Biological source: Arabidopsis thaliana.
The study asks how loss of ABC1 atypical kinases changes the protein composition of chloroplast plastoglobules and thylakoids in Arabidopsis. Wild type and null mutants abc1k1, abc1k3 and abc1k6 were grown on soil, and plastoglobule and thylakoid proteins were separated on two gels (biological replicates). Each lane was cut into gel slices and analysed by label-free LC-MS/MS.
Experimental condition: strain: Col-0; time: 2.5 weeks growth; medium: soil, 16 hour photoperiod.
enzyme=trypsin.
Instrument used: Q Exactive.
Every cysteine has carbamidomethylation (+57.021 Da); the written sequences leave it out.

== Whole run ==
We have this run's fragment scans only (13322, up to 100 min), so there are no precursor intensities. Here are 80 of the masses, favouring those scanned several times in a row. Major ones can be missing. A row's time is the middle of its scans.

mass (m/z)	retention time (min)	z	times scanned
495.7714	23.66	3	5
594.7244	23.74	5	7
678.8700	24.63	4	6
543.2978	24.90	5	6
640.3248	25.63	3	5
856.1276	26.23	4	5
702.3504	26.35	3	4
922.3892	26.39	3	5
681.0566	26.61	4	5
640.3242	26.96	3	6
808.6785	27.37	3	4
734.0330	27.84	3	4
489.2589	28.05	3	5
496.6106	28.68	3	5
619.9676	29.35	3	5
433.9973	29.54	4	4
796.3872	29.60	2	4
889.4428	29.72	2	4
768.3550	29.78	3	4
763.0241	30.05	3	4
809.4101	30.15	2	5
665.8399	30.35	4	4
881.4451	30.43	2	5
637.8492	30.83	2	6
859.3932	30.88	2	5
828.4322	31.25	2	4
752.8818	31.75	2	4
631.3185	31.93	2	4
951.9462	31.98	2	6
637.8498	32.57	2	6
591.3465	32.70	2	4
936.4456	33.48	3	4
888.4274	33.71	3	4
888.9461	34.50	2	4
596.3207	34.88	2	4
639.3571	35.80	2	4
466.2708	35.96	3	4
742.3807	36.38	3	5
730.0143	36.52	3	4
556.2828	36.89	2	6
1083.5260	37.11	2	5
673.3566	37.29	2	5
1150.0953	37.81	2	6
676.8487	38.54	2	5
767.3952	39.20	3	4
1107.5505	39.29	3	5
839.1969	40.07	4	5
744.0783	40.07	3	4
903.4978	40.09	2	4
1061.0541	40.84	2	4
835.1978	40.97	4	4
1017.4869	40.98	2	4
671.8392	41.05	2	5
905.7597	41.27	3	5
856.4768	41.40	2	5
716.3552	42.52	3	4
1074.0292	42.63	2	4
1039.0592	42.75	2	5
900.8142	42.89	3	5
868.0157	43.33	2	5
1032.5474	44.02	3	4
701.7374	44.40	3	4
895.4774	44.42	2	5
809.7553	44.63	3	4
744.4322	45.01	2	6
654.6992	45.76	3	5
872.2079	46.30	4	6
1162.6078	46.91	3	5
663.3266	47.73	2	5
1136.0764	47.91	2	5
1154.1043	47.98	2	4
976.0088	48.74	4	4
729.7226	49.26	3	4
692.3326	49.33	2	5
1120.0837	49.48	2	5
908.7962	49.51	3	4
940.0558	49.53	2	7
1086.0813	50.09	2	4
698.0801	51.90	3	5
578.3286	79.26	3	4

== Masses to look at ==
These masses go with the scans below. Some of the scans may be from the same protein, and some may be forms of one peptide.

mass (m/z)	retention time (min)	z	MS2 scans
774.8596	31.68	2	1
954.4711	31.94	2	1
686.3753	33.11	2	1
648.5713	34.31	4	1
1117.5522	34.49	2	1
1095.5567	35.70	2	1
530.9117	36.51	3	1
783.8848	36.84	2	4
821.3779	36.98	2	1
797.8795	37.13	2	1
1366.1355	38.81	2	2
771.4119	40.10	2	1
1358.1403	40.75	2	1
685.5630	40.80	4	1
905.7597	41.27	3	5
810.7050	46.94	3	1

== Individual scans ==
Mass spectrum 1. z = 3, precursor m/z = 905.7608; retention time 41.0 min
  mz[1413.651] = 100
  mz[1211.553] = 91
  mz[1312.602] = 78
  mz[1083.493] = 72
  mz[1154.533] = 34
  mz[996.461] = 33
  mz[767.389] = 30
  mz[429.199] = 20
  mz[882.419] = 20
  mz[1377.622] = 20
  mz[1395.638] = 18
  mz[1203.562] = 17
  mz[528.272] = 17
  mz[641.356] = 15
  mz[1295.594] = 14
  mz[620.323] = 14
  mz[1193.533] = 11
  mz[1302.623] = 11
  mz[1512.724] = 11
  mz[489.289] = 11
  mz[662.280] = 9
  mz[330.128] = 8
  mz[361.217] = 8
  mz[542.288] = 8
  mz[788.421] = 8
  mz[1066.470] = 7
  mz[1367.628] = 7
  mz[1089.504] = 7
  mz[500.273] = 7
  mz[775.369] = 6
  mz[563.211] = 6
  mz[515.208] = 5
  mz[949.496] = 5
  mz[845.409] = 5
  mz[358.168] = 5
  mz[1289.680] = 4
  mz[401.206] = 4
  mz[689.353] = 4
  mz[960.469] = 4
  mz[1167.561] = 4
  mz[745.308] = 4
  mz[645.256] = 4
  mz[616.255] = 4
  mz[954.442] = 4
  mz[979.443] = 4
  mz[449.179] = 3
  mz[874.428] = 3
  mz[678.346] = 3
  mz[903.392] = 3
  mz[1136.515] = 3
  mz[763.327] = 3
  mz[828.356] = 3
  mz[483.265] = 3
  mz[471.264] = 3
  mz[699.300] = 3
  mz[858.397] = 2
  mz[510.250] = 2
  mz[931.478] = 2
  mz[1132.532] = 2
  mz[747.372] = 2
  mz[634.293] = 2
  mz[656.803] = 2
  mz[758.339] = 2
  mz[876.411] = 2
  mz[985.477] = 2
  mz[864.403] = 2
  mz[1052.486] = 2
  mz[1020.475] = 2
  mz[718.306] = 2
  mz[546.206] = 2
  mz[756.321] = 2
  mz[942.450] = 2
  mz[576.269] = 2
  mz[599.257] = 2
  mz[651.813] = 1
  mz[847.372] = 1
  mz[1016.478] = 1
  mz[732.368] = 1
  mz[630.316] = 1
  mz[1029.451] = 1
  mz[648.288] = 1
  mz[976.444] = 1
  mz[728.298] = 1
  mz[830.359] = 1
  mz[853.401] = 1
Rank 1: VAEEVIFGDENVTTGASNDFMQVSR (very high)
Source protein: ATP-dependent zinc metalloprotease FTSH 5, chloroplastic (FTSH5, Q9FH02) (or a close relative)
Peak labels:
361.217 y(3)
620.323 y(5)
767.389 y(6)
882.419 y(7)
996.461 y(8)
1083.493 y(9)
1154.533 y(10)
1211.553 y(11)
1312.602 y(12)
656.803 y(12) 2+
1413.651 y(13)
1512.724 y(14)
429.199 b(4)
528.272 b(5)
641.356 b(6)
788.421 b(7)
960.469 b(9)
1089.504 b(10)
1203.562 b(11)
1302.623 b(12)
471.264 y(4)-H2O
864.403 y(7)-H2O
979.443 y(8)-NH3
1066.470 y(9)-NH3
1136.515 y(10)-H2O
1193.533 y(11)-H2O
648.288 y(12)-NH3 2+
1395.638 y(13)-H2O
1029.451 y(19)-NH3 2+
942.450 b(9)-H2O
401.206 a(4)
500.273 a(5)

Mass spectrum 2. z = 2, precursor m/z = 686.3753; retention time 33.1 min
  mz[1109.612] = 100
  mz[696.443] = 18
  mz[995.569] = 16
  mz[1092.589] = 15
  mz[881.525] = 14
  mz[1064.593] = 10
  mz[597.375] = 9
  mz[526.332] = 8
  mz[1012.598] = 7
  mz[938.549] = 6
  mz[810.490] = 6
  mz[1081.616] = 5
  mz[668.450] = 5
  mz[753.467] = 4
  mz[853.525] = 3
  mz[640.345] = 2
Rank 1: KIGQVAVGGAGGNPF (very high)
Source protein: ATP-dependent zinc metalloprotease FTSH 5, chloroplastic (FTSH5, Q9FH02)
Peak labels:
597.375 b(6)
696.443 b(7)
753.467 b(8)
810.490 b(9)
881.525 b(10)
938.549 b(11)
995.569 b(12)
1109.612 b(13)
1092.589 b(13)-NH3
668.450 a(7)
853.525 a(10)
1081.616 a(13)

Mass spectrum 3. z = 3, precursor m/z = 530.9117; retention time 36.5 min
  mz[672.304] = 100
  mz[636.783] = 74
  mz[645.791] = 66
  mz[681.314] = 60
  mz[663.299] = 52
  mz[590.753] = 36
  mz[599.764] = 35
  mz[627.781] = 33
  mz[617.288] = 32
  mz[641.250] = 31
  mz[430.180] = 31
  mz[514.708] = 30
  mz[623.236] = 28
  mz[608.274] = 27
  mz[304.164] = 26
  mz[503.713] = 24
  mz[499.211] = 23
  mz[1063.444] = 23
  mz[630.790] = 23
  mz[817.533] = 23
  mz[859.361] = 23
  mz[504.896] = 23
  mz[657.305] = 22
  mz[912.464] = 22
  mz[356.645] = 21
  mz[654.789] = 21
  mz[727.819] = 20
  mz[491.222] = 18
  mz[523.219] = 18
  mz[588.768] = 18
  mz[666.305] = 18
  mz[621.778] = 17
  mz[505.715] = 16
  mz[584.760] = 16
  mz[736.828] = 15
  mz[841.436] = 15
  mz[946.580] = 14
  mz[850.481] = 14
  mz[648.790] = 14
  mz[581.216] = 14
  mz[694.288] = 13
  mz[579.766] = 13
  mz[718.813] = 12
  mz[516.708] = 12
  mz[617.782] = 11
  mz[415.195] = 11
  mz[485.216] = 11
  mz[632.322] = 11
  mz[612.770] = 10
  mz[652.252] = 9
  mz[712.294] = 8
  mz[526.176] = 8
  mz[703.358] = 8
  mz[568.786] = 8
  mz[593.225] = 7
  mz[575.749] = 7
Rank 1: GQAGGLTFFAPSEER with an aluminium ion in place of three protons (+23.958 Da) (unlocalised) (low)
Source protein: ATP-dependent zinc metalloprotease FTSH 5, chloroplastic (FTSH5, Q9FH02) (or a close relative), if the peptide is right
Peak labels:
304.164 y(2)
641.250 y(5)
712.294 y(6)
356.645 y(6) 2+
859.361 y(7)
430.180 y(7) 2+
503.713 y(8) 2+
526.176 y(4)-H2O
623.236 y(5)-H2O
630.790 y(11)-NH3 2+

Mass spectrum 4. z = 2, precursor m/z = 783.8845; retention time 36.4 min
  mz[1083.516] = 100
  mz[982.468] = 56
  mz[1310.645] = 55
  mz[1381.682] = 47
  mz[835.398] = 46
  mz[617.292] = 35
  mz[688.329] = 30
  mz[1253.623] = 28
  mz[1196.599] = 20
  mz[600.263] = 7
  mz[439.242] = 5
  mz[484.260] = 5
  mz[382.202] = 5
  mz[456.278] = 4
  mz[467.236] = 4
Rank 1: GQAGGLTFFAPSEER (very high)
Source protein: ATP-dependent zinc metalloprotease FTSH 5, chloroplastic (FTSH5, Q9FH02) (or a close relative)
Peak labels:
617.292 y(5)
688.329 y(6)
835.398 y(7)
982.468 y(8)
1083.516 y(9)
1196.599 y(10)
1253.623 y(11)
1310.645 y(12)
1381.682 y(13)
600.263 y(5)-NH3

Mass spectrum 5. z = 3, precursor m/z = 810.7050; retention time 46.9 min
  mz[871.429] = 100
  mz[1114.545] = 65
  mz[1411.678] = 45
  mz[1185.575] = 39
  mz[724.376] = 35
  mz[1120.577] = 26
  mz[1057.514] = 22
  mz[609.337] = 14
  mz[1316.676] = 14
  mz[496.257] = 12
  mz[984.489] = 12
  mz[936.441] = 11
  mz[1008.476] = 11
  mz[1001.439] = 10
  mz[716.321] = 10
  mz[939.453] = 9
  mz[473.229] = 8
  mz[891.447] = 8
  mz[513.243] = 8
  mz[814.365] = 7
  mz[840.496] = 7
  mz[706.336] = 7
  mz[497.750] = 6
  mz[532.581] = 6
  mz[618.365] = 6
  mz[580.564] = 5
Rank 1: DLSASGQGSSEPEAGWFDLFSSR (high)
Source protein: Plastidic glucose transporter 4 (At5g16150, Q56ZZ7)
Peak labels:
496.257 y(4)
609.337 y(5)
724.376 y(6)
871.429 y(7)
1057.514 y(8)
1114.545 y(9)
1185.575 y(10)
1411.678 y(12)
706.336 y(12) 2+
814.365 y(14) 2+
716.321 b(8)

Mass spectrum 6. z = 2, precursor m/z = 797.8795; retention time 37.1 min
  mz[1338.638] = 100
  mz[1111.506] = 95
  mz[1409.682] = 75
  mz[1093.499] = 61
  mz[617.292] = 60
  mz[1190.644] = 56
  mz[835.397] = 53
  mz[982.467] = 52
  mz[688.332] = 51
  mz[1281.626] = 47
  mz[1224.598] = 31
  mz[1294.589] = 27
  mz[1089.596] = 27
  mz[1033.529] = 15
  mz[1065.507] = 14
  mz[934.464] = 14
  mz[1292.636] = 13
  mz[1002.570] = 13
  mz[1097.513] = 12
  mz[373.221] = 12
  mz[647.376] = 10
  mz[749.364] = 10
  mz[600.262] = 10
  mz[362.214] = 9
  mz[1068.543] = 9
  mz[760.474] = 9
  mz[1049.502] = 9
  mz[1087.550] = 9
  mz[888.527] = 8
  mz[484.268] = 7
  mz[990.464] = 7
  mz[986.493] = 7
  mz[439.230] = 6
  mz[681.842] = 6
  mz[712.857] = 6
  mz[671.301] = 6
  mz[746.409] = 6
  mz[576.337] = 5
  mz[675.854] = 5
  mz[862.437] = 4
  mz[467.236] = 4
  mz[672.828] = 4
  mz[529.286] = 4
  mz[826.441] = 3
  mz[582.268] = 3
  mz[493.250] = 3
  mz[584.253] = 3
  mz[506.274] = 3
Against scan 4, the neutral mass is about 27.99 Da heavier. The peaks in common include scan 4's y(5), y(6), y(7) and y(8). Shifted by that mass: that scan's y(9) to 1111.506, y(10) to 1224.598, y(11) to 1281.626, y(12) to 1338.638, y(13) to 1409.682.
Rank 1: GQAGGLT(+27.99)FFAPSEER (high)
Source protein: ATP-dependent zinc metalloprotease FTSH 5, chloroplastic (FTSH5, Q9FH02) (or a close relative)
Peak labels:
617.292 y(5)
688.332 y(6)
835.397 y(7)
982.467 y(8)
1111.506 y(9)
1224.598 y(10)
1281.626 y(11)
1338.638 y(12)
1409.682 y(13)
600.262 y(5)-NH3
671.301 y(6)-NH3
1093.499 y(9)-H2O

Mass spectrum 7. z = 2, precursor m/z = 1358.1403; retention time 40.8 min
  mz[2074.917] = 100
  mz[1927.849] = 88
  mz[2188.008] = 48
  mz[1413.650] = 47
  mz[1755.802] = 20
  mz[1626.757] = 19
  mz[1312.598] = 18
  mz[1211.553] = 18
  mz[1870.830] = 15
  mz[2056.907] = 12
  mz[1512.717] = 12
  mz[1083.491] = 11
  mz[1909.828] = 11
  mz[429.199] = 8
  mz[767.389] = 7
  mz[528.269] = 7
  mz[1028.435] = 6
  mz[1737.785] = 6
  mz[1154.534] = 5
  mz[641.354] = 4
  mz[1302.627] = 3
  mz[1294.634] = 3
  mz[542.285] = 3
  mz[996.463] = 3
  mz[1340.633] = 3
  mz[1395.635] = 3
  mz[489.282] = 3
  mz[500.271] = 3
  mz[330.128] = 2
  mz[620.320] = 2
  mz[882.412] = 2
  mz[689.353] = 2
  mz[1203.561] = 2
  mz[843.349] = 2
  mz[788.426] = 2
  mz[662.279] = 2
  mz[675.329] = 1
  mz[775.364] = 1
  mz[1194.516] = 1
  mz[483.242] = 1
The same neutral mass as scan 1, in a different charge state and at about the same time. Recurring here: that scan's y(7), y(8), y(9), y(10), y(11), y(12), y(13) and y(14).
Rank 1: VAEEVIFGDENVTTGASNDFMQVSR (very high)
Source protein: ATP-dependent zinc metalloprotease FTSH 5, chloroplastic (FTSH5, Q9FH02) (or a close relative)
Peak labels:
489.282 y(4)
620.320 y(5)
767.389 y(6)
882.412 y(7)
996.463 y(8)
1083.491 y(9)
1154.534 y(10)
1211.553 y(11)
1312.598 y(12)
1413.650 y(13)
1512.717 y(14)
1626.757 y(15)
1755.802 y(16)
1870.830 y(17)
1927.849 y(18)
2074.917 y(19)
2188.008 y(20)
429.199 b(4)
528.269 b(5)
641.354 b(6)
788.426 b(7)
1203.561 b(11)
1302.627 b(12)
1194.516 y(11)-NH3
1395.635 y(13)-H2O
1737.785 y(16)-H2O
1909.828 y(18)-H2O
2056.907 y(19)-H2O
500.271 a(5)
330.128 int(AEE)

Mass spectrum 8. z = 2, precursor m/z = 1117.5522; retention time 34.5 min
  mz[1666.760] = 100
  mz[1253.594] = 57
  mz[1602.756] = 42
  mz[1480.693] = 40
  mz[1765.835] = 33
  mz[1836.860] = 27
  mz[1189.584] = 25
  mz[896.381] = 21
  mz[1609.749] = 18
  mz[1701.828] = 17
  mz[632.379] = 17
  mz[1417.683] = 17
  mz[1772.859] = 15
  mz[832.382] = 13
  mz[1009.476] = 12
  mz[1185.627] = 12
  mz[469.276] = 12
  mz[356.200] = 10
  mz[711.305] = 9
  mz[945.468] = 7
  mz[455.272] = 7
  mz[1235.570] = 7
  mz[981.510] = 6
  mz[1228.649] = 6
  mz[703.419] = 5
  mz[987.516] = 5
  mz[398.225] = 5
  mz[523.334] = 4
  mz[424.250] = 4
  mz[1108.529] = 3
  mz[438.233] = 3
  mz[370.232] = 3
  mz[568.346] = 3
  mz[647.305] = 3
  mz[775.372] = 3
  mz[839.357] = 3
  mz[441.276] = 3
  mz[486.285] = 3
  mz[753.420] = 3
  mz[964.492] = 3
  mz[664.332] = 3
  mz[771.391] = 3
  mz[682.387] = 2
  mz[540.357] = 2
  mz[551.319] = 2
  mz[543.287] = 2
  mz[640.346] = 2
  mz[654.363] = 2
Rank 1: IGQVAVGGAGGNPFLGQS(+27.99)M(+15.99)SSQK (very low) or IGQVAVGGAGGNPFLGQSM(+15.99)SS(+27.99)QK (very low) or IGQVAVGGAGGNPFLGQSM(+15.99)S(+27.99)SQK (very low)
The peaks do not settle the modification site.
Source protein: ATP-dependent zinc metalloprotease FTSH 5, chloroplastic (FTSH5, Q9FH02)
Peak labels (best match):
711.305 y(6)
839.357 y(7)
896.381 y(8)
1009.476 y(9)
1253.594 y(11)
1609.749 y(16)
1666.760 y(17)
1765.835 y(18)
1836.860 y(19)
469.276 b(5)
568.346 b(6)
682.387 b(8)
753.420 b(9)
981.510 b(12)
647.305 y(6)-CH4SO
832.382 y(8)-CH4SO
945.468 y(9)-CH4SO
1189.584 y(11)-CH4SO
1235.570 y(11)-H2O
1417.683 y(14)-CH4SO
1602.756 y(17)-CH4SO
1701.828 y(18)-CH4SO
1772.859 y(19)-CH4SO
551.319 b(6)-NH3
964.492 b(12)-NH3
1108.529 parent-H2O 2+

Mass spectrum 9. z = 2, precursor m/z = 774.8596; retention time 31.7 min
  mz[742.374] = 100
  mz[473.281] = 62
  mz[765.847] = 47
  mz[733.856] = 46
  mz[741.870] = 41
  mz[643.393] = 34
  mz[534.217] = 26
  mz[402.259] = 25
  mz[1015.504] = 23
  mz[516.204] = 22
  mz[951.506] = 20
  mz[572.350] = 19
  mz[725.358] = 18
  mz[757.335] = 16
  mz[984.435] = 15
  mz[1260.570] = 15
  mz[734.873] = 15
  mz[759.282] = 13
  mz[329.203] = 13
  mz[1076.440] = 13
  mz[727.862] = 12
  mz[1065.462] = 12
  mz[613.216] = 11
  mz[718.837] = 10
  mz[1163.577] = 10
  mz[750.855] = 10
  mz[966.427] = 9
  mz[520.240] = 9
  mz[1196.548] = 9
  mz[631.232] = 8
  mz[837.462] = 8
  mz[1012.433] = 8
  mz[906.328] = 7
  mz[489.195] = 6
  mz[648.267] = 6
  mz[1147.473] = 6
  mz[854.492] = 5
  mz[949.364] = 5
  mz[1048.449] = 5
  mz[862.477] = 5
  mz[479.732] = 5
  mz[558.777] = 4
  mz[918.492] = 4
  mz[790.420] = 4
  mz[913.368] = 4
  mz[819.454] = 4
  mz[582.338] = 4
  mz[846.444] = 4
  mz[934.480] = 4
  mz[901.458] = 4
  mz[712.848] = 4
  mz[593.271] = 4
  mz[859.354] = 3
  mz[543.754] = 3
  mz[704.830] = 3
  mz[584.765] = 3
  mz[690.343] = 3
Rank 1: SYLENQM(+15.99)AVALGGR with an aluminium ion in place of three protons (+23.958 Da); the site is not settled (high)
Source protein: ATP-dependent zinc metalloprotease FTSH 5, chloroplastic (FTSH5, Q9FH02) (or a close relative)
Peak labels:
473.281 y(5)
572.350 y(6)
643.393 y(7)
790.420 y(8)
918.492 y(9)
593.271 y(11) 2+
631.232 b(5)
759.282 b(6)
906.328 b(7)
1076.440 b(9)
1147.473 b(10)
1260.570 b(11)
854.492 y(9)-CH4SO
901.458 y(9)-NH3
1015.504 y(10)-NH3
613.216 b(5)-H2O
913.368 b(8)-CH4SO
1012.433 b(9)-CH4SO
765.847 parent-H2O 2+

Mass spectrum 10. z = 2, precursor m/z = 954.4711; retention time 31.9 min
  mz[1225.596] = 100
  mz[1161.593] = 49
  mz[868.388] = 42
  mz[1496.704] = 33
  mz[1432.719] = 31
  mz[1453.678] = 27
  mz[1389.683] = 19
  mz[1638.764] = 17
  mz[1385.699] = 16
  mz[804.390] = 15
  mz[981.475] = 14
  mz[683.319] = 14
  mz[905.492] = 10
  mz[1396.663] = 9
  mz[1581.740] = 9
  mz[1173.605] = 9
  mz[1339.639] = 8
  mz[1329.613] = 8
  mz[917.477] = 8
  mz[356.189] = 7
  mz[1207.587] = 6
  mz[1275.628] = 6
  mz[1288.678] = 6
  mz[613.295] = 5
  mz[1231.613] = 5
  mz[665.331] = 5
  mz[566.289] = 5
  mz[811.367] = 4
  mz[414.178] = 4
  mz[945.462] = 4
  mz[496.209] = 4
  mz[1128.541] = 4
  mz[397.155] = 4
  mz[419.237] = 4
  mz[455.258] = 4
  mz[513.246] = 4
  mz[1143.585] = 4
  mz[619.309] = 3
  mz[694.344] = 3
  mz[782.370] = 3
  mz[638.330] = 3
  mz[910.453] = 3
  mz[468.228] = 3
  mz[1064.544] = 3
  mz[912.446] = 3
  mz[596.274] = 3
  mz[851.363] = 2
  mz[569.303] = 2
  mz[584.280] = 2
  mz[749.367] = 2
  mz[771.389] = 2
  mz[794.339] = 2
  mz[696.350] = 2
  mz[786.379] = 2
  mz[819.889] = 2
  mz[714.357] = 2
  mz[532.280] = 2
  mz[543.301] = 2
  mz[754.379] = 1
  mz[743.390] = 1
Rank 1: VAVGGAGGNPFLGQSM(+15.99)SSQK (very high)
Source protein: ATP-dependent zinc metalloprotease FTSH 5, chloroplastic (FTSH5, Q9FH02)
Peak labels:
596.274 y(5)
811.367 y(7)
868.388 y(8)
981.475 y(9)
1128.541 y(10)
1225.596 y(11)
613.295 y(11) 2+
1339.639 y(12)
1396.663 y(13)
1453.678 y(14)
1581.740 y(16)
1638.764 y(17)
819.889 y(17) 2+
455.258 b(6)
569.303 b(8)
619.309 y(6)-CH4SO
794.339 y(7)-NH3
804.390 y(8)-CH4SO
851.363 y(8)-NH3
917.477 y(9)-CH4SO
1064.544 y(10)-CH4SO
1161.593 y(11)-CH4SO
1207.587 y(11)-H2O
1389.683 y(14)-CH4SO
782.370 y(16)-H2O 2+
910.453 b(11)-NH3
945.462 parent-H2O 2+

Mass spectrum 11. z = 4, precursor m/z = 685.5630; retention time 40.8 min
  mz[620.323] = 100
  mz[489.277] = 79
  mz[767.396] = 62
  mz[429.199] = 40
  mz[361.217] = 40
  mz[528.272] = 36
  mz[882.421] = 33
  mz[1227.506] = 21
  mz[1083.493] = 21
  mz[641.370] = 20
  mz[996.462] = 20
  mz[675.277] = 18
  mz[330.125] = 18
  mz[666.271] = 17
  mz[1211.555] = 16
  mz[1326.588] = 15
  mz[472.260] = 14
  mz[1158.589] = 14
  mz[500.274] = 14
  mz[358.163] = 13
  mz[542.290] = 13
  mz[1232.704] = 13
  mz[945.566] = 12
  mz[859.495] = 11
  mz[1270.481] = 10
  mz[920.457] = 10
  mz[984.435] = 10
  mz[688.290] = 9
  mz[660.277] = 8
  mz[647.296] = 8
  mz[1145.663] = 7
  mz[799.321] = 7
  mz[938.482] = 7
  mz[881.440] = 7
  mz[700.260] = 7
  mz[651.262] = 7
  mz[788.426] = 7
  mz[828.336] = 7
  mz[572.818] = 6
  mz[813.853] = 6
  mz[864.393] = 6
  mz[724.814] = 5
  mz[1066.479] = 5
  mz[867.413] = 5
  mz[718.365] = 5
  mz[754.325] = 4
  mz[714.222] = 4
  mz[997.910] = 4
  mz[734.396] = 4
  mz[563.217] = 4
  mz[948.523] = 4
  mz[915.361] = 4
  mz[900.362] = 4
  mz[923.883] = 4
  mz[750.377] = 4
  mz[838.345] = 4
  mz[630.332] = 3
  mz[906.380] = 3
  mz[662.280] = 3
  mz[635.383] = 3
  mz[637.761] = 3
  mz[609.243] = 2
Relative to scan 7, this peptide measures about 23.96 Da heavier. Recurring here: scan 7's b(7), y(4), y(5), y(6), y(7), y(8), y(9) and y(11). Moved by the same mass: that scan's b(11) to 1227.506, b(12) to 1326.588.
Rank 1: VAEEVIFGDENVTTGASNDFMQVSR and an aluminium ion in place of three protons (+23.958 Da), position not fixed by the fragments (high)
Source protein: ATP-dependent zinc metalloprotease FTSH 5, chloroplastic (FTSH5, Q9FH02) (or a close relative)
Peak labels:
361.217 y(3)
489.277 y(4)
620.323 y(5)
767.396 y(6)
882.421 y(7)
996.462 y(8)
1083.493 y(9)
1211.555 y(11)
429.199 b(4)
528.272 b(5)
788.426 b(7)
984.435 b(9)
1227.506 b(11)
1326.588 b(12)
472.260 y(4)-NH3
750.377 y(6)-NH3
864.393 y(7)-H2O
1066.479 y(9)-NH3
500.274 a(5)
358.163 int(EEV)

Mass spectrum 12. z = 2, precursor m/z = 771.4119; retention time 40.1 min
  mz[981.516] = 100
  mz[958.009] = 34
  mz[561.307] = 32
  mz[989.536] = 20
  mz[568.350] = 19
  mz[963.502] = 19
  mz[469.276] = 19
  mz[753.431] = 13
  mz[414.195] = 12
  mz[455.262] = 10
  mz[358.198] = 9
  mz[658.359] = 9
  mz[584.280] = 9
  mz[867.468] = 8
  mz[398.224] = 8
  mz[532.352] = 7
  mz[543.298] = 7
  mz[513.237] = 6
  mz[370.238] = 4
Rank 1: IGQVAVGGAGGNPFLGQ (high)
Source protein: ATP-dependent zinc metalloprotease FTSH 5, chloroplastic (FTSH5, Q9FH02)
Peak labels:
561.307 y(5)
469.276 b(5)
568.350 b(6)
753.431 b(9)
867.468 b(11)
981.516 b(12)
963.502 b(12)-H2O

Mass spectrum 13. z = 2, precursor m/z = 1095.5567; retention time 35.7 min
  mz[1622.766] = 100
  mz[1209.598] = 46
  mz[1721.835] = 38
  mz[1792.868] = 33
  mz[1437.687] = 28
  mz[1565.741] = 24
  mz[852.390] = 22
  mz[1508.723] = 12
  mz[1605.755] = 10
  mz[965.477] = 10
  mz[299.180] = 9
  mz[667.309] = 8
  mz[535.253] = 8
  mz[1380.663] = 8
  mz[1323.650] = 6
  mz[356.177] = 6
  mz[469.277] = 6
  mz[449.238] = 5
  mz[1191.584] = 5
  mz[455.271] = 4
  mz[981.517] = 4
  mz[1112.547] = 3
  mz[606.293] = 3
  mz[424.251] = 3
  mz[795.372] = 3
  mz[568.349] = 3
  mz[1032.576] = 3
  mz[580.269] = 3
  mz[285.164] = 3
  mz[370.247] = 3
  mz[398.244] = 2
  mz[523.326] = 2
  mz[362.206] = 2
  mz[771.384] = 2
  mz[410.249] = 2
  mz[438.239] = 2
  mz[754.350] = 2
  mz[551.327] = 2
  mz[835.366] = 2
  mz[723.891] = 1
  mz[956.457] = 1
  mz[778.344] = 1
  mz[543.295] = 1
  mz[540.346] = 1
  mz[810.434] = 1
Relative to scan 12, the neutral mass is about 648.29 Da heavier. The peaks in common include scan 12's b(5), b(6) and b(12). Shifted by that mass: that scan's y(5) to 1209.598 (y(11) here).
Rank 1: IGQVAVGGAGGNPFLGQSMSSQK (very high)
Source protein: ATP-dependent zinc metalloprotease FTSH 5, chloroplastic (FTSH5, Q9FH02)
Peak labels:
362.206 y(3)
449.238 y(4)
667.309 y(6)
795.372 y(7)
852.390 y(8)
965.477 y(9)
1112.547 y(10)
1209.598 y(11)
1323.650 y(12)
1380.663 y(13)
1437.687 y(14)
1508.723 y(15)
1565.741 y(16)
1622.766 y(17)
1721.835 y(18)
1792.868 y(19)
398.244 b(4)
469.277 b(5)
568.349 b(6)
981.517 b(12)
778.344 y(7)-NH3
835.366 y(8)-NH3
1191.584 y(11)-H2O
1605.755 y(17)-NH3
551.327 b(6)-NH3
370.247 a(4)
543.295 int(PFLGQ)

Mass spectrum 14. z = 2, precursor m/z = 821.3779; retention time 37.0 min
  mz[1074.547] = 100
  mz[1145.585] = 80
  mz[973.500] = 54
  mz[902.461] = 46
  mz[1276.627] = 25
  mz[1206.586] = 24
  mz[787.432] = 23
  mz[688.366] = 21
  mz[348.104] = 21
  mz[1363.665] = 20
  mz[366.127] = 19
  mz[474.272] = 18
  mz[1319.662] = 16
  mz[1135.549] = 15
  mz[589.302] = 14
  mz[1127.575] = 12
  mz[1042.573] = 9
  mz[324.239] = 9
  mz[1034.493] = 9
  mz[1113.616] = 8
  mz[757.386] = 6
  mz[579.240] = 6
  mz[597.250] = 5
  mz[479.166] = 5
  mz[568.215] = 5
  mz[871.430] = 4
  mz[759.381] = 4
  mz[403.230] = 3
Rank 1: DYSMATADVVDAEVR (very high)
Source protein: ATP-dependent zinc metalloprotease FTSH 5, chloroplastic (FTSH5, Q9FH02)
Peak labels:
403.230 y(3)
474.272 y(4)
589.302 y(5)
688.366 y(6)
787.432 y(7)
902.461 y(8)
973.500 y(9)
1074.547 y(10)
1145.585 y(11)
1276.627 y(12)
1363.665 y(13)
366.127 b(3)
568.215 b(5)
1127.575 y(11)-H2O
479.166 b(4)-H2O

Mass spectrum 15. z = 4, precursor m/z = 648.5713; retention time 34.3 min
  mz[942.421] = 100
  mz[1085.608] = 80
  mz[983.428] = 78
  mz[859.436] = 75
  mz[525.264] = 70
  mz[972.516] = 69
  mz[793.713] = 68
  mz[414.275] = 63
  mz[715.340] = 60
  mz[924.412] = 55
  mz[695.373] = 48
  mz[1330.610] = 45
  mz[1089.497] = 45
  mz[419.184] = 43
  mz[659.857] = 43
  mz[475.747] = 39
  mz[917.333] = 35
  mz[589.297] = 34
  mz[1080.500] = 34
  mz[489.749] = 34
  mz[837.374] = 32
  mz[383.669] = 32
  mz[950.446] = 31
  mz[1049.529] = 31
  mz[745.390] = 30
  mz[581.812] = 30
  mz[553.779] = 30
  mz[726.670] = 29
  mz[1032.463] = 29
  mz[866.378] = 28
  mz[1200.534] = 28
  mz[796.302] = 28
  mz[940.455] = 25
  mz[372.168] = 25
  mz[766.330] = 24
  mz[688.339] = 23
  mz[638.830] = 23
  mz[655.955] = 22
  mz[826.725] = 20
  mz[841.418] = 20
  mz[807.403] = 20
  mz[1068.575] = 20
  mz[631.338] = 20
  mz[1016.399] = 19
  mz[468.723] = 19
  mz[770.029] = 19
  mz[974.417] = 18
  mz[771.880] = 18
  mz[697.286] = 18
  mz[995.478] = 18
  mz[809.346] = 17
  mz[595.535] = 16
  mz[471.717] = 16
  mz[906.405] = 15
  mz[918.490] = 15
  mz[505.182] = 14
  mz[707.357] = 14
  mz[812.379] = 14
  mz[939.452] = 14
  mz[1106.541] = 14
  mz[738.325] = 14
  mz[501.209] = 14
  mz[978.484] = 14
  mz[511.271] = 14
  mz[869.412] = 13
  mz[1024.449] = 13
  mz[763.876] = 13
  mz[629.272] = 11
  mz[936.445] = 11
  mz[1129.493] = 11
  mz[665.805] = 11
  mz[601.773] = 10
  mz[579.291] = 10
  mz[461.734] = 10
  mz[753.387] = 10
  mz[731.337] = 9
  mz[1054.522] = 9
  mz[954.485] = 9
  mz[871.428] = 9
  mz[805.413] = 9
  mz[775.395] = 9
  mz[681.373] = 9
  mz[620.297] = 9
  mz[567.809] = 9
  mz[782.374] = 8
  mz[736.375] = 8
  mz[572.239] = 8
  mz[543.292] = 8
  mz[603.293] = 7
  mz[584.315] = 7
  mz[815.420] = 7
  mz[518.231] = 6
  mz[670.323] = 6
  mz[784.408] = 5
Rank 1: LVAYHEAGHALVGALM(+15.99)PEYDPVAK with an aluminium ion in place of three protons (+23.958 Da) (unlocalised) (high)
Source protein: ATP-dependent zinc metalloprotease FTSH 5, chloroplastic (FTSH5, Q9FH02) (or a close relative)
Peak labels:
414.275 y(4)
942.421 y(8)
471.717 y(8) 2+
601.773 y(10) 2+
1330.610 y(12)
665.805 y(12) 2+
715.340 y(13) 2+
771.880 y(14) 2+
807.403 y(15) 2+
603.293 y(17) 3+
770.029 y(21) 3+
793.713 y(22) 3+
595.535 y(22) 4+
826.725 y(23) 3+
584.315 b(5)
784.408 b(7)
841.418 b(8)
978.484 b(9)
489.749 b(9) 2+
1049.529 b(10)
525.264 b(10) 2+
581.812 b(11) 2+
631.338 b(12) 2+
659.857 b(13) 2+
695.373 b(14) 2+
950.446 b(18) 2+
688.339 b(19) 3+
1089.497 b(20) 2+
726.670 b(20) 3+
924.412 y(8)-H2O
995.478 y(19)-H2O 2+
1080.500 b(20)-H2O 2+
372.168 int(AYH)

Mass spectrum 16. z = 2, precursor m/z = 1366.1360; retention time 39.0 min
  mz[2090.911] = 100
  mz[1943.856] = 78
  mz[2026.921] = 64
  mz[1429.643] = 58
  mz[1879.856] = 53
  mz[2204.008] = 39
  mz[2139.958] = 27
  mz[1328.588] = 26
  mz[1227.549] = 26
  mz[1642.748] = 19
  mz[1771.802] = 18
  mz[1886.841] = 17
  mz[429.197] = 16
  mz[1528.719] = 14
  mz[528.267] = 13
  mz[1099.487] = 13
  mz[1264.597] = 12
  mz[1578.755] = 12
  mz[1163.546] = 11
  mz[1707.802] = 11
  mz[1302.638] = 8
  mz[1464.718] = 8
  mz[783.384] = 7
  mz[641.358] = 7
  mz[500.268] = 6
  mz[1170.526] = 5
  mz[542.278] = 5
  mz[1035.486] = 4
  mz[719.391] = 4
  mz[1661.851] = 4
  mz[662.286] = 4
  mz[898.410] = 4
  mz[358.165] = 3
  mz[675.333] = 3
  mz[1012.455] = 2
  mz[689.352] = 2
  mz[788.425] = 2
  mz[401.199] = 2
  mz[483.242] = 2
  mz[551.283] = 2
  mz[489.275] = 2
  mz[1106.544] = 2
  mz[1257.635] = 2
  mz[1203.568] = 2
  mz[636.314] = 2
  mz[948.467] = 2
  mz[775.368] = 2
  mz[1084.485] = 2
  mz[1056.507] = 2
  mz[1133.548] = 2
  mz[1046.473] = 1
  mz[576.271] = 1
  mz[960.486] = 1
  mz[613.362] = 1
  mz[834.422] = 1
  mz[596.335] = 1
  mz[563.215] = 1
Relative to scan 7, the neutral mass is about 15.99 Da heavier. Recurring here: scan 7's b(4), b(5), b(6), b(7), b(11), b(12) and y(4). Shifted by that mass: that scan's y(5) to 636.314, y(6) to 783.384, y(7) to 898.410, y(8) to 1012.455, y(9) to 1099.487.
Rank 1: VAEEVIFGDENVTTGASNDFM(+15.99)QVSR (very high)
Source protein: ATP-dependent zinc metalloprotease FTSH 5, chloroplastic (FTSH5, Q9FH02) (or a close relative)
Peak labels:
489.275 y(4)
636.314 y(5)
783.384 y(6)
898.410 y(7)
1012.455 y(8)
1099.487 y(9)
1170.526 y(10)
1227.549 y(11)
1328.588 y(12)
1429.643 y(13)
1528.719 y(14)
1642.748 y(15)
1771.802 y(16)
1886.841 y(17)
1943.856 y(18)
2090.911 y(19)
2204.008 y(20)
429.197 b(4)
528.267 b(5)
641.358 b(6)
788.425 b(7)
960.486 b(9)
1203.568 b(11)
1302.638 b(12)
719.391 y(6)-CH4SO
1035.486 y(9)-CH4SO
1163.546 y(11)-CH4SO
1264.597 y(12)-CH4SO
1464.718 y(14)-CH4SO
1578.755 y(15)-CH4SO
1707.802 y(16)-CH4SO
1879.856 y(18)-CH4SO
2026.921 y(19)-CH4SO
613.362 a(6)
358.165 int(EEV)

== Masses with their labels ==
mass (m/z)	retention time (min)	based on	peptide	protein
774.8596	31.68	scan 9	SYLENQM(+15.99)AVALGGR with an aluminium ion in place of three protons (+23.958 Da); the site is not settled	FTSH5 (or a close relative)
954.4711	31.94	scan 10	VAVGGAGGNPFLGQSM(+15.99)SSQK	FTSH5
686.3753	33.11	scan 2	KIGQVAVGGAGGNPF	FTSH5
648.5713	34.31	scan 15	LVAYHEAGHALVGALM(+15.99)PEYDPVAK + an aluminium ion in place of three protons (+23.958 Da) (site open)	FTSH5 (or a close relative)
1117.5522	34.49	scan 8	IGQVAVGGAGGNPFLGQS(+27.99)M(+15.99)SSQK (site uncertain)	FTSH5
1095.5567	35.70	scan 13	IGQVAVGGAGGNPFLGQSMSSQK	FTSH5
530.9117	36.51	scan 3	GQAGGLTFFAPSEER with an aluminium ion in place of three protons (+23.958 Da) (unlocalised) (only a guess)	FTSH5 (or a close relative), if the peptide is right
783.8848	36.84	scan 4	GQAGGLTFFAPSEER	FTSH5 (or a close relative)
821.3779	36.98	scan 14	DYSMATADVVDAEVR	FTSH5
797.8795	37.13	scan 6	GQAGGLT(+27.99)FFAPSEER	FTSH5 (or a close relative)
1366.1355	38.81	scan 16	VAEEVIFGDENVTTGASNDFM(+15.99)QVSR	FTSH5 (or a close relative)
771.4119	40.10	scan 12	IGQVAVGGAGGNPFLGQ	FTSH5
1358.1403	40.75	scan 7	VAEEVIFGDENVTTGASNDFMQVSR	FTSH5 (or a close relative)
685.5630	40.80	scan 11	VAEEVIFGDENVTTGASNDFMQVSR plus an aluminium ion in place of three protons (+23.958 Da), site not determined	FTSH5 (or a close relative)
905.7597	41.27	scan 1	VAEEVIFGDENVTTGASNDFMQVSR	FTSH5 (or a close relative)
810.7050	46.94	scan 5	DLSASGQGSSEPEAGWFDLFSSR	At5g16150

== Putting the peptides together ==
- Scans 1, 2, 4, 6, 7, 8, 9, 10, 11, 12, 13, 14, 15 and 16: 9 peptides of ATP-dependent zinc metalloprotease FTSH 5, chloroplastic (FTSH5, Q9FH02). These scans cover residues 508-531, 538-552, 561-599 and 613-651 of its 704 residues. 4 of the peptides could also come from a close relative. Scan 3 may belong here too.